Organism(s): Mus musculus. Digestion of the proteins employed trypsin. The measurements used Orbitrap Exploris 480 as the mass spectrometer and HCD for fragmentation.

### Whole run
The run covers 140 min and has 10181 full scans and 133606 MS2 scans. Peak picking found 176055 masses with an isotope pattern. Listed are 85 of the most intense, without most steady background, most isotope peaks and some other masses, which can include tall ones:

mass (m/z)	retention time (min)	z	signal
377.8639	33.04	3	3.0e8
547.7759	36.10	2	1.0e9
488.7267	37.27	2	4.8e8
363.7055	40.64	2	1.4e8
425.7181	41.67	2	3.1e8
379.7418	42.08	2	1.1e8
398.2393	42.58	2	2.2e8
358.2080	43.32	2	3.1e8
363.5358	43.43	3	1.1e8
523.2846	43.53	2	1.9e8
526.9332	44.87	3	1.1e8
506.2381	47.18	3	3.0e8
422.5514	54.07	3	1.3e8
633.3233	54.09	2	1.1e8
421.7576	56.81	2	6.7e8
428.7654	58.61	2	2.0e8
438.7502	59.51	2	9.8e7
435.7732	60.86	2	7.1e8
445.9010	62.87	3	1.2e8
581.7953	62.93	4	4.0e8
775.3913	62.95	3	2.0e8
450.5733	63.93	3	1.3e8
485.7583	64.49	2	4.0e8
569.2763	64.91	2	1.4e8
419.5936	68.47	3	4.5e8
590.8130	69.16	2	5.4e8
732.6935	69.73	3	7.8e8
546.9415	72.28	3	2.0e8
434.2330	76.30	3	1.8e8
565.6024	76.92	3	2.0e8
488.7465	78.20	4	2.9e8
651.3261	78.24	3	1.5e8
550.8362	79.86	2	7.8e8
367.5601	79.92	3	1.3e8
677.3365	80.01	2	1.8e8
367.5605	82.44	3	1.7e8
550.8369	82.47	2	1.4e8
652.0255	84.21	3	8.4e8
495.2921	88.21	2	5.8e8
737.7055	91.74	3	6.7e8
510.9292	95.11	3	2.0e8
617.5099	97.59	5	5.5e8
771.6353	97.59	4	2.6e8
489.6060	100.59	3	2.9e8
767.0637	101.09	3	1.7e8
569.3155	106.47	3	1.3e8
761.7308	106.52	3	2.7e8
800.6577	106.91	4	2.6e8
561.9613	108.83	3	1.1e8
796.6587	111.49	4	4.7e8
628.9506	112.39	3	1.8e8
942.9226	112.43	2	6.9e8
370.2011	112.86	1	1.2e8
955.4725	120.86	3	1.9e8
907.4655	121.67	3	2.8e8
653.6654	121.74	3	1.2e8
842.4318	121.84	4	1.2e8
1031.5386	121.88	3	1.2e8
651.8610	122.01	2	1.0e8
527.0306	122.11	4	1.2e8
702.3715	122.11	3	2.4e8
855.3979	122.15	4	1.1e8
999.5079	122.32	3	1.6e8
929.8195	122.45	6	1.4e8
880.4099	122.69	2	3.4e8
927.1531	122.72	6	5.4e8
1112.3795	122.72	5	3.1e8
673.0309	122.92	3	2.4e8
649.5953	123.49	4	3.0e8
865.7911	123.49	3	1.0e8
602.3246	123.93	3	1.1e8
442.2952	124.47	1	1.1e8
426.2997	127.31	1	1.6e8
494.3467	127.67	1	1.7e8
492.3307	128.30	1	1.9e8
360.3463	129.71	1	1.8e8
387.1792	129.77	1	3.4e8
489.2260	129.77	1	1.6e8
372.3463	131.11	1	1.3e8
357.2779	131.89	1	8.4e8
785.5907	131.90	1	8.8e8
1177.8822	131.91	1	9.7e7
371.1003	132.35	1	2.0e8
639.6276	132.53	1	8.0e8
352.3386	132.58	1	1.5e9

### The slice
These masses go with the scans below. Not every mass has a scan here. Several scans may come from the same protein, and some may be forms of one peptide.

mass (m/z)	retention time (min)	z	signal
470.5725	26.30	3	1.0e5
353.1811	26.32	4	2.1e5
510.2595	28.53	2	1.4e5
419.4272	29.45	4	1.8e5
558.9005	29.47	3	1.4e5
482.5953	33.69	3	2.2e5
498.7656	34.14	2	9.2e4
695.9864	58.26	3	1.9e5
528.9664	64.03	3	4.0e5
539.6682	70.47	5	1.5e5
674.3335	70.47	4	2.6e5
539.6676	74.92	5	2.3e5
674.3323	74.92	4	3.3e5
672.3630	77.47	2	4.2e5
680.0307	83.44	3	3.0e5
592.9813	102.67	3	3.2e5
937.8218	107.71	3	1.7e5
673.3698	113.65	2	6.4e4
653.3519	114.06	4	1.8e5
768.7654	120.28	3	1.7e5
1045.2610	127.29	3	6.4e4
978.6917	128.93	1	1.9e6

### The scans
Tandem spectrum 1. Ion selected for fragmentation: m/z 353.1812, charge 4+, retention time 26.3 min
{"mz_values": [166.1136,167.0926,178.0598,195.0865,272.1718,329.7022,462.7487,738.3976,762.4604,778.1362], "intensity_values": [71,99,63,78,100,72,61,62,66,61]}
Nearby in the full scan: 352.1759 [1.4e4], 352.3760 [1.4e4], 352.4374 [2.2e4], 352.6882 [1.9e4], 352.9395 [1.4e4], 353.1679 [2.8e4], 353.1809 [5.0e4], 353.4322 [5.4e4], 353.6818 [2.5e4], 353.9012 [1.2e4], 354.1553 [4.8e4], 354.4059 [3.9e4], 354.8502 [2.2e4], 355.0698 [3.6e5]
Rank 1: GHYQEHVIDRR (prob. 90%)
Protein: Scaffold attachment factor B2 (Safb2, Q80YR5)
What each peak is: 166.1136 y2(2+) +RR | 329.7022 y5(2+) +VID | 462.7487 y7(2+) +EH | 195.0865 b2 +GH | 167.0926 a2

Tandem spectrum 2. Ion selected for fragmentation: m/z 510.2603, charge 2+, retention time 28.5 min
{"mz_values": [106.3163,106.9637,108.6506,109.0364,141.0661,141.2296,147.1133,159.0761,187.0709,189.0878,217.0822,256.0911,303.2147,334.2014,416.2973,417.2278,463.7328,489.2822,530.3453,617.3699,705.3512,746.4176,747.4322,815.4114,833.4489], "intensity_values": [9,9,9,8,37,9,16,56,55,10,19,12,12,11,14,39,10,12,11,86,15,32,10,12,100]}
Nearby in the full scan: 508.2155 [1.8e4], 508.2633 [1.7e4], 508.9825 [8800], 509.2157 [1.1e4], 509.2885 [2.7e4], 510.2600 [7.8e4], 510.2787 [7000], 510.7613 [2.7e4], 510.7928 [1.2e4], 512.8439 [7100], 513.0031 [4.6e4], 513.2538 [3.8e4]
Rank 1: GESESNLRK (prob. 99%)
Protein: Transitional endoplasmic reticulum ATPase (Vcp, Q01853)
What each peak is: 147.1133 y1 +K | 303.2147 y2 +R | 416.2973 y3 +L | 530.3453 y4 +N | 617.3699 y5 +S | 746.4176 y6 +E | 833.4489 y7 +S | 417.2278 y7(2+) | 187.0709 b2 +GE | 256.0911 b3-H2O | 159.0761 a2 | 189.0878 int. ES-CO | 217.0822 int. ES

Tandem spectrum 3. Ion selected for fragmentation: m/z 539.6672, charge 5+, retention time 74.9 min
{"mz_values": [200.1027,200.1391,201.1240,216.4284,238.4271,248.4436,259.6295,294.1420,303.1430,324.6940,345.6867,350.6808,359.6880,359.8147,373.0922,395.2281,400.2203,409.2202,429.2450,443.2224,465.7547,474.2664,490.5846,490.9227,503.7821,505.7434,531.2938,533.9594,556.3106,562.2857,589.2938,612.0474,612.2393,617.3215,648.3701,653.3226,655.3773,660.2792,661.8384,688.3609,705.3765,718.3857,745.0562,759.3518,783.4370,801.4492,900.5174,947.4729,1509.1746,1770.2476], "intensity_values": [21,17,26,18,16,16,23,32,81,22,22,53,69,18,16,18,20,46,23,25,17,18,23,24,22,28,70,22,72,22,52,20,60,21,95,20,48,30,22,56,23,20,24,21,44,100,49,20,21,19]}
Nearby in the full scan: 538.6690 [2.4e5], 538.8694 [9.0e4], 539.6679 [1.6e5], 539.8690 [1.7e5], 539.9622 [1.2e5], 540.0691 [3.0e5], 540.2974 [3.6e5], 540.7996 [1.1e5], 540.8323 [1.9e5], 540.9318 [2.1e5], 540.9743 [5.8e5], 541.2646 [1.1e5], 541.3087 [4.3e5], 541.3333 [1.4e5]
Rank 1: KENALVQMADGSQAQLAM(ox)SHLNGHK (prob. 90%)
Protein: Polypyrimidine tract-binding protein 1 (Ptbp1, P17225)
What each peak is: 705.3765 y6 | 505.7434 y9(2+) +AM(ox)S | 562.2857 y10(2+) +L | 661.8384 y12(2+) +AQ | 443.2224 b4 | 556.3106 b5 +L | 655.3773 b6 +V | 783.4370 b7 +Q | 688.3609 y6-NH3 | 617.3215 y11-H2O(2+) | 653.3226 y12-NH3(2+)

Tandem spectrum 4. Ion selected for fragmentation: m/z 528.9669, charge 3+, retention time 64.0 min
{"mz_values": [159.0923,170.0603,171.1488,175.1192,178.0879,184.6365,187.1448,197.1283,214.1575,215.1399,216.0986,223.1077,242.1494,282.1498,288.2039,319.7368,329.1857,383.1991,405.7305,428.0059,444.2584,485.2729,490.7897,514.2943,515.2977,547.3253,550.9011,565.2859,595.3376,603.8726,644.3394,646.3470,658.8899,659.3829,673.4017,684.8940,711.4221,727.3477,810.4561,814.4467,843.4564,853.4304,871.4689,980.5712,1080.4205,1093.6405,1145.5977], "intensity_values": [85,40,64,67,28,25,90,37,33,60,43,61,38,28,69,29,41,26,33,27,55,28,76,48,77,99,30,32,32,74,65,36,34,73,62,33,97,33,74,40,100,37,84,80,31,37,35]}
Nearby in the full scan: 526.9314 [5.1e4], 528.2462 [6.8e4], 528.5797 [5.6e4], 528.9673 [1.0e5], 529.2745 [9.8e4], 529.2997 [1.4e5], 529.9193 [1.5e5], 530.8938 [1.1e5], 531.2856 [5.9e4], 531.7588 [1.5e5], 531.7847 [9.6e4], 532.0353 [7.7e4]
Rank 1: YSQLLGLHEQLRK (prob. 99%)
Protein: Sorting nexin-17 (Snx17, Q8BVL3)
What each peak is: 673.4017 y5 | 810.4561 y6 +H | 405.7305 y6(2+) | 980.5712 y8 +GL | 490.7897 y8(2+) | 1093.6405 y9 +L | 547.3253 y9(2+) | 603.8726 y10(2+) +L | 711.4221 y12(2+) +SQ | 658.8899 y11-H2O(2+) | 659.3829 y11-NH3(2+) | 644.3394 b6-H2O | 223.1077 a2 | 329.1857 int. SQL
Likely interfering peptide: WGGLEAPATR [z=2] - 175.1192 y1 | 444.2584 y4 | 515.2977 y5 | 814.4467 y8 | 871.4689 y9

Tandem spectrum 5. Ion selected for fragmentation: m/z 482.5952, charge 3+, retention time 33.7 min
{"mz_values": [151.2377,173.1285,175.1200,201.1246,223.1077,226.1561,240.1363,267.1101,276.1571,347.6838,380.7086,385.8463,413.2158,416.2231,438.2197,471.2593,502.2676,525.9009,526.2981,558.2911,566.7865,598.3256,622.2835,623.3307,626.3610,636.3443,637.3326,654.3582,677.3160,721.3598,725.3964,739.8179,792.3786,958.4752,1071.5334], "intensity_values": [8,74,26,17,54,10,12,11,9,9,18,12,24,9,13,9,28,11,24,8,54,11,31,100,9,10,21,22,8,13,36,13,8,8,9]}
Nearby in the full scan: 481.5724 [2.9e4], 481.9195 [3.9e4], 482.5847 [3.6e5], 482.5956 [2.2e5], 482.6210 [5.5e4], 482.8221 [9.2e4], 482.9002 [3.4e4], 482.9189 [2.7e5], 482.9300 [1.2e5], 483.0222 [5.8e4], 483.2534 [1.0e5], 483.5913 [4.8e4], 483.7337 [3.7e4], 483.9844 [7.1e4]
Rank 1: SLIEKDVNRTDR (prob. 99%)
Protein: TBC1 domain family member 15 (Tbc1d15, Q9CXF4)
What each peak is: 175.1200 y1 +R | 380.7086 y6(2+) | 438.2197 y7(2+) +D | 502.2676 y8(2+) +K | 566.7865 y9(2+) +E | 623.3307 y10(2+) +I | 201.1246 b2 +SL | 636.3443 b11(2+) | 173.1285 a2

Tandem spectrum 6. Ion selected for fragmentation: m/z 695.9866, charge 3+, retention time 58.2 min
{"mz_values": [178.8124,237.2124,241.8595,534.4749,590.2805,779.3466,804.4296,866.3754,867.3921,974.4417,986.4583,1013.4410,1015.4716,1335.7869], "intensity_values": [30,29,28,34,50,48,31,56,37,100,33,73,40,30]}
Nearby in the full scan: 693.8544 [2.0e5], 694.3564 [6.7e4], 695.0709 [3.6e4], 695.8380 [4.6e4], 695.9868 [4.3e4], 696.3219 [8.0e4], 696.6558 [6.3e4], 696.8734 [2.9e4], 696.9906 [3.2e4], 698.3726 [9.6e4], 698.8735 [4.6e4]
Rank 1: KGSSETPATDVFSSTEEGEK (prob. 90%)
Protein: 26S proteasome non-ATPase regulatory subunit 12 (Psmd12, Q9D8W5)
What each peak is: 779.3466 y7 | 866.3754 y8 +S | 1013.4410 y9 +F | 590.2805 b6 | 974.4417 b10

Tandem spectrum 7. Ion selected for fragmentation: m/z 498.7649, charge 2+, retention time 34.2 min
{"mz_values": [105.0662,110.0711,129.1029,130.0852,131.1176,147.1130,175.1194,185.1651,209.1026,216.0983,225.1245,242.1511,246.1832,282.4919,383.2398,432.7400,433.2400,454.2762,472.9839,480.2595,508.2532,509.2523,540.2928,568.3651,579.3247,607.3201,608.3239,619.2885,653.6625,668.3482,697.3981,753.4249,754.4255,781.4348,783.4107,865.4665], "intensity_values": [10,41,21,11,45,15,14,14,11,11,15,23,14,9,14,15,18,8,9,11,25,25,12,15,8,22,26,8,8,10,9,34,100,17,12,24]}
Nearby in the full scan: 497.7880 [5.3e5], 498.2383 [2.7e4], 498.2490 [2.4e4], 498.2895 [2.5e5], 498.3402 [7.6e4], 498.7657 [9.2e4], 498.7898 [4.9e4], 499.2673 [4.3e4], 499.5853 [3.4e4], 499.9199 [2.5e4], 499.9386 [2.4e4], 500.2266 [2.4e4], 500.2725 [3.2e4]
Rank 1: SQLQDLHR (prob. 95%)
Protein: Apoptotic protease-activating factor 1 (Apaf1, O88879)
What each peak is: 175.1194 y1 +R | 540.2928 y4 +DLH | 668.3482 y5 +Q | 781.4348 y6 +L | 216.0983 b2 +SQ | 110.0711 Imm-H

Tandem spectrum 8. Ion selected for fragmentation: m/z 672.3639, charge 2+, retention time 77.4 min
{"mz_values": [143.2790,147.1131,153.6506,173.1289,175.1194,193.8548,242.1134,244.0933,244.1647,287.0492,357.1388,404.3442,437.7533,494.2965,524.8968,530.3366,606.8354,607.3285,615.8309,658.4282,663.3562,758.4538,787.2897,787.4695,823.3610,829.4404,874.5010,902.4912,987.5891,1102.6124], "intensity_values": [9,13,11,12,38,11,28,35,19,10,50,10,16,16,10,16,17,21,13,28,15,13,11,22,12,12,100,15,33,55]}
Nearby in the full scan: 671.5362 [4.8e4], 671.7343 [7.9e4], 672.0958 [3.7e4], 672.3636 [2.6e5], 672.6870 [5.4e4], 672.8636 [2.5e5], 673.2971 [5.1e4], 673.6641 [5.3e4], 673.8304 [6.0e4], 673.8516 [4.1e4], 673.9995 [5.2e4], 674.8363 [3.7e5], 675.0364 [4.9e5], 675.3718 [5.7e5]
Rank 1: (ac)-AQDLSEKELLR (prob. 99%)
Protein: Guanine nucleotide-binding protein G(I)/G(S)/G(O) subunit gamma-T2 (Gngt2, Q61017)
What each peak is: 175.1194 y1 +R | 530.3366 y4 +ELL | 658.4282 y5 +K | 787.4695 y6 +E | 874.5010 y7 +S | 437.7533 y7(2+) | 987.5891 y8 +L | 494.2965 y8(2+) | 1102.6124 y9 +D | 615.8309 y10(2+) +Q | 242.1134 b2 +(ac)-AQ | 357.1388 b3 +D | 606.8354 y10-H2O(2+) | 607.3285 y10-NH3(2+) | 663.3562 precursor-H2O(2+) | 244.0933 int. QD

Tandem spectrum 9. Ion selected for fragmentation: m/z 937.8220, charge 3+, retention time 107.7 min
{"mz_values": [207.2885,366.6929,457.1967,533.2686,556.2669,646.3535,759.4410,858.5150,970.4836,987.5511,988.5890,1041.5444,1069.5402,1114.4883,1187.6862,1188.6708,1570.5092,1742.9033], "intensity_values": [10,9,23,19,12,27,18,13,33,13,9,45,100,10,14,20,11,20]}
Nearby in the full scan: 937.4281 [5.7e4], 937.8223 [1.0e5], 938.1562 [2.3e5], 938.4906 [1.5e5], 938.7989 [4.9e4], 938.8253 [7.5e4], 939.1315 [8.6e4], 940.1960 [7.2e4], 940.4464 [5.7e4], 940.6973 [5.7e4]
Rank 1: RAQQETQQVPTEEVSLEVLLSNGQK (prob. 90%)
Protein: Sorting nexin-17 (Snx17, Q8BVL3)
What each peak is: 533.2686 y5 | 646.3535 y6 +L | 759.4410 y7 +L | 858.5150 y8 +V | 987.5511 y9 +E | 1187.6862 y11 +SL | 1742.9033 y16 | 970.4836 b8 | 1069.5402 b9 +V | 1041.5444 a9 | 457.1967 int. PTEE | 556.2669 int. PTEEV

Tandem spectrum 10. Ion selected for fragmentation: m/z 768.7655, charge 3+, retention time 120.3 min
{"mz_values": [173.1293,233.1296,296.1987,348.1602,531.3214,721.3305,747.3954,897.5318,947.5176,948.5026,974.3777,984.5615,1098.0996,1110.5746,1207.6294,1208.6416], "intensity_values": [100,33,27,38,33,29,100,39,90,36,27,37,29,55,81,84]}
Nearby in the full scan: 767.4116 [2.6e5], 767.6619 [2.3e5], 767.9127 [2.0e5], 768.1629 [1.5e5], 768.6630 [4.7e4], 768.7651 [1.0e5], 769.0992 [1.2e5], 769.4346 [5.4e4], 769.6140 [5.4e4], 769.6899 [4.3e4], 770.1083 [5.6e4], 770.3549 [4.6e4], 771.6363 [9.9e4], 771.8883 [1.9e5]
Rank 1: TVTVNDKLILPYSLSEAITAR (prob. 90%)
Protein: Unconventional myosin-IXb (Myo9b, Q9QY06)
What each peak is: 531.3214 y5 | 747.3954 y7 +SE | 947.5176 y9 +SL | 1110.5746 y10 +Y | 1207.6294 y11 +P | 984.5615 b9 | 173.1293 a2 | 1208.6416 y11 iso1

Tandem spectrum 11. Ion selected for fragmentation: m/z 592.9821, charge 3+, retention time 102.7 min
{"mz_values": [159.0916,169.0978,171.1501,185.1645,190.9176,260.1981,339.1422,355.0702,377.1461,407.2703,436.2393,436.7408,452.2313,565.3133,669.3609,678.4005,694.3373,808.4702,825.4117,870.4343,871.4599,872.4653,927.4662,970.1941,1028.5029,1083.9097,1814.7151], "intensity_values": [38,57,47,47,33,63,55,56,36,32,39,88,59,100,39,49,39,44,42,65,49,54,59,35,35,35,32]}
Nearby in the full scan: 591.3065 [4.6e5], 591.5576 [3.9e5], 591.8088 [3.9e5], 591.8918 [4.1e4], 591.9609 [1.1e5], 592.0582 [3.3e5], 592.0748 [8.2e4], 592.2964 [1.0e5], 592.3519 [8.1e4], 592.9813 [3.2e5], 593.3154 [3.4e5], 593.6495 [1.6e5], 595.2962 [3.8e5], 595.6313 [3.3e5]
Rank 1: SNHLLLATGSNDFFLK (prob. 99%)
Protein: Apoptotic protease-activating factor 1 (Apaf1, O88879)
What each peak is: 260.1981 y2 +LK | 407.2703 y3 +F | 669.3609 y5 +DF | 870.4343 y7 +SN | 927.4662 y8 +G | 1028.5029 y9 +T | 339.1422 b3 +SNH | 452.2313 b4 +L | 565.3133 b5 +L | 678.4005 b6 +L | 377.1461 int. NDF

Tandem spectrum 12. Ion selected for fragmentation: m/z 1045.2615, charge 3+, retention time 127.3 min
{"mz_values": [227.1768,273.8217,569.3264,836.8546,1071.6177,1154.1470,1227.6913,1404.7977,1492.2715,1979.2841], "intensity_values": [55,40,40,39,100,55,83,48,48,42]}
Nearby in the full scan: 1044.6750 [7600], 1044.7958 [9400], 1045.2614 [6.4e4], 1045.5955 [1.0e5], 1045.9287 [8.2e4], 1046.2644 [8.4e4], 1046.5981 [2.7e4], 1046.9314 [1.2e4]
Rank 1: IIVENLFYPVTLDVLHQIFSKFGTVLK (prob. 60%)
Protein: Polypyrimidine tract-binding protein 1 (Ptbp1, P17225), if the peptide is right
What each peak is: 1404.7977 y12 | 1071.6177 y19(2+) | 227.1768 b2 +II | 569.3264 b5 +VEN

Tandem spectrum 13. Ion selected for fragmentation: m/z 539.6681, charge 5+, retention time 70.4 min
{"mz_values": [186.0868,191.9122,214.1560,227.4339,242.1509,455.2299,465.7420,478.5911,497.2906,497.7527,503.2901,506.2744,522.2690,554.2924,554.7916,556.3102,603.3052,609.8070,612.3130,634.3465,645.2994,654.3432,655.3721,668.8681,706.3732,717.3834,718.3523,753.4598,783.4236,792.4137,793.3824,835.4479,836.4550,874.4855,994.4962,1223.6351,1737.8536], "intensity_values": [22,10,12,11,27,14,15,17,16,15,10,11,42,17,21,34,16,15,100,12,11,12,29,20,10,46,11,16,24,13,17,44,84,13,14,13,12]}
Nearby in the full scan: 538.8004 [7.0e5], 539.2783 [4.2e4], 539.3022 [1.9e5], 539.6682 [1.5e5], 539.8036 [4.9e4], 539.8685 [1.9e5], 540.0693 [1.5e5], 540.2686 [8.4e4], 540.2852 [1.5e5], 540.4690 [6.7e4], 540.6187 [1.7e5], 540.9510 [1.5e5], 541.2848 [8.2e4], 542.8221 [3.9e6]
The same precursor as scan 3, but 4 min earlier. A modification may sit on another residue here, which would move the fragments between the two sites. Shared peaks include that scan's b5, b6 and b7.
Rank 1: KENALVQM(ox)ADGSQAQLAMSHLNGHK (prob. 90%)
Protein: Polypyrimidine tract-binding protein 1 (Ptbp1, P17225)
What each peak is: 455.2299 y4 | 792.4137 y7 +SHL | 994.4962 y9 +AM | 497.7527 y9(2+) | 554.2924 y10(2+) +L | 556.3102 b5 | 655.3721 b6 +V | 783.4236 b7 +Q | 465.7420 b8(2+) +M(ox) | 609.8070 y11-NH3(2+) | 554.7916 y10(2+) iso1

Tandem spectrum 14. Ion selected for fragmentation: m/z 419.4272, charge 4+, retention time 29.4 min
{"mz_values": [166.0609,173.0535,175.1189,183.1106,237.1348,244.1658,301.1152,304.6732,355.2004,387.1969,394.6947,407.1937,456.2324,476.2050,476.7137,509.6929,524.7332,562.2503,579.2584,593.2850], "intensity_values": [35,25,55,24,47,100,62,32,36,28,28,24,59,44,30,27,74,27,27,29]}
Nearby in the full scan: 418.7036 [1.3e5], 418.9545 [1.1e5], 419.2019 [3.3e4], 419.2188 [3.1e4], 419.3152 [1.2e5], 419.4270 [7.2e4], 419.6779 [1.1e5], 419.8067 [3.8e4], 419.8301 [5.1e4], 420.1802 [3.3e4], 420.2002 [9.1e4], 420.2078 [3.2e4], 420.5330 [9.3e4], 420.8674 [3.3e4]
Rank 1: DGQYYPDDQHSHGR (prob. 99%)
Protein: Scaffold attachment factor B2 (Safb2, Q80YR5)
What each peak is: 175.1189 y1 +R | 456.2324 y4 +SHG | 593.2850 y5 +H | 476.2050 y8(2+) +DDQ | 524.7332 y9(2+) +P | 173.0535 b2 +DG | 301.1152 b3 +Q

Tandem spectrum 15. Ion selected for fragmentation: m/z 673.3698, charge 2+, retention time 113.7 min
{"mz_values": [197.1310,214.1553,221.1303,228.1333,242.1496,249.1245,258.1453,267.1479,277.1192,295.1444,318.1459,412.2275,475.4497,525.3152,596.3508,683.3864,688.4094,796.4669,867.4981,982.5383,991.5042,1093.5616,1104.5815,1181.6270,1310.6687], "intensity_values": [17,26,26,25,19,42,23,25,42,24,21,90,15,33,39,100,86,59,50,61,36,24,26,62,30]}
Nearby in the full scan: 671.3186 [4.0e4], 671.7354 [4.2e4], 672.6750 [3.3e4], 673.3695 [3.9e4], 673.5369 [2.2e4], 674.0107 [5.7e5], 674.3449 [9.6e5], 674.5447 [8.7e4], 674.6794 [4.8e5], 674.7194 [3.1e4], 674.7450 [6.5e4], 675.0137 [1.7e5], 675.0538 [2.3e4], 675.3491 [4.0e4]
Rank 1: QLIGMDPVAVFR (prob. 90%)
Protein: Unconventional myosin-IXb (Myo9b, Q9QY06)
What each peak is: 688.4094 y6 | 991.5042 y9 +GMD | 1104.5815 y10 +I | 242.1496 b2 +QL | 214.1553 a2

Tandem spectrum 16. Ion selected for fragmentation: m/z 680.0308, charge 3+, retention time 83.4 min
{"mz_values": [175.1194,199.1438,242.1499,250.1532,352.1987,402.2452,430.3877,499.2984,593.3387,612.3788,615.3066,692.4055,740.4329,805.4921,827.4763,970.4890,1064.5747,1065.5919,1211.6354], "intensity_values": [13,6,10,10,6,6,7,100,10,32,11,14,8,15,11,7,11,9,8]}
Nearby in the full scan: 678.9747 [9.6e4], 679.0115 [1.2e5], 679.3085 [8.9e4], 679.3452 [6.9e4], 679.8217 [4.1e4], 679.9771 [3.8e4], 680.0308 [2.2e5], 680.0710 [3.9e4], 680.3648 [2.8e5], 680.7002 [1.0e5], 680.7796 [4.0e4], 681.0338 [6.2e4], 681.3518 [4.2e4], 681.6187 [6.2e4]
Rank 1: IQTLHVLSGDM(ox)SQLPAGVR (prob. 99%)
Protein: Phosphoenolpyruvate carboxykinase [GTP], mitochondrial (Pck2, Q8BH04)
What each peak is: 175.1194 y1 +R | 402.2452 y4 +AGV | 499.2984 y5 +P | 250.1532 y5(2+) | 612.3788 y6 +L | 740.4329 y7 +Q | 827.4763 y8 +S | 242.1499 b2 +IQ | 593.3387 b5 +TLH | 692.4055 b6 +V | 805.4921 b7 +L | 1064.5747 b10 +SGD | 352.1987 int. TLH

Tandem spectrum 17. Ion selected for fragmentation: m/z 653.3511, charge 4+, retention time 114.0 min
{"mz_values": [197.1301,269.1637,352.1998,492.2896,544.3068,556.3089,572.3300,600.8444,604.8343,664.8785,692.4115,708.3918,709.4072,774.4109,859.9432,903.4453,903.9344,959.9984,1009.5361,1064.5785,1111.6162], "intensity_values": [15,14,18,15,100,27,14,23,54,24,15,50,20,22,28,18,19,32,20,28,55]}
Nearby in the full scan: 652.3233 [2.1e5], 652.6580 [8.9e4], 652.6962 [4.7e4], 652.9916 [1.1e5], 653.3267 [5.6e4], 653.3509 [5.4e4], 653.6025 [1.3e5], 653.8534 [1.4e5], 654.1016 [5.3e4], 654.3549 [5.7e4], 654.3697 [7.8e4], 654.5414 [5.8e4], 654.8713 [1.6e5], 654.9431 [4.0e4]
Rank 1: IQTLHVLSGDMSQLPAGVRDFVAR (prob. 90%)
Protein: Phosphoenolpyruvate carboxykinase [GTP], mitochondrial (Pck2, Q8BH04)
What each peak is: 492.2896 y4 | 544.3068 y10(2+) | 600.8444 y11(2+) +L | 664.8785 y12(2+) +Q | 708.3918 y13(2+) +S | 859.9432 y16(2+) +GDM | 903.4453 y17(2+) +S | 959.9984 y18(2+) +L | 1009.5361 y19(2+) +V | 692.4115 b6 | 1064.5785 b10 | 352.1998 int. TLH

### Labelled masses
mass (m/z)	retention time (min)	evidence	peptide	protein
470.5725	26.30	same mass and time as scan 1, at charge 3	GHYQEHVIDRR	Safb2
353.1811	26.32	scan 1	GHYQEHVIDRR	Safb2
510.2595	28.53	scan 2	GESESNLRK	Vcp
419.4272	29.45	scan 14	DGQYYPDDQHSHGR	Safb2
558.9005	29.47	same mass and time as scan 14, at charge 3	DGQYYPDDQHSHGR	Safb2
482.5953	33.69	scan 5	SLIEKDVNRTDR	Tbc1d15
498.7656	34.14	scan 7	SQLQDLHR	Apaf1
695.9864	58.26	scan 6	KGSSETPATDVFSSTEEGEK	Psmd12
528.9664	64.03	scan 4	YSQLLGLHEQLRK	Snx17
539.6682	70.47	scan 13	KENALVQM(ox)ADGSQAQLAMSHLNGHK	Ptbp1
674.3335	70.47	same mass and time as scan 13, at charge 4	KENALVQM(ox)ADGSQAQLAMSHLNGHK	Ptbp1
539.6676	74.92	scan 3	KENALVQMADGSQAQLAM(ox)SHLNGHK	Ptbp1
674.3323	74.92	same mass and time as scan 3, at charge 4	KENALVQMADGSQAQLAM(ox)SHLNGHK	Ptbp1
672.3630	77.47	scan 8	(ac)-AQDLSEKELLR	Gngt2
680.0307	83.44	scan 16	IQTLHVLSGDM(ox)SQLPAGVR	Pck2
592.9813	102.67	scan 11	SNHLLLATGSNDFFLK	Apaf1
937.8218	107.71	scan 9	RAQQETQQVPTEEVSLEVLLSNGQK	Snx17
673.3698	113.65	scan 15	QLIGMDPVAVFR	Myo9b
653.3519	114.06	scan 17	IQTLHVLSGDMSQLPAGVRDFVAR	Pck2
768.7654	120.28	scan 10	TVTVNDKLILPYSLSEAITAR	Myo9b
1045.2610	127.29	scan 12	IIVENLFYPVTLDVLHQIFSKFGTVLK (uncertain)	Ptbp1, if the peptide is right
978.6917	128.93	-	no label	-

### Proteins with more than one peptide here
- Scans 1 and 14: 2 peptides of Scaffold attachment factor B2 (Safb2, Q80YR5). These scans cover residues 816-826 and 837-850 of its 991 residues.
- Scans 4 and 9: 2 peptides of Sorting nexin-17 (Snx17, Q8BVL3). These scans cover residues 37-49 and 104-128 of its 470 residues.
- Scans 7 and 11: 2 peptides of Apoptotic protease-activating factor 1 (Apaf1, O88879). These scans cover residues 451-458 and 711-726 of its 1249 residues.
- Scans 10 and 15: 2 peptides of Unconventional myosin-IXb (Myo9b, Q9QY06). These scans cover residues 458-478 and 673-684 of its 2114 residues.
- Scans 16 and 17: 2 peptides of Phosphoenolpyruvate carboxykinase [GTP], mitochondrial (Pck2, Q8BH04). These scans cover residues 27-50 of its 640 residues.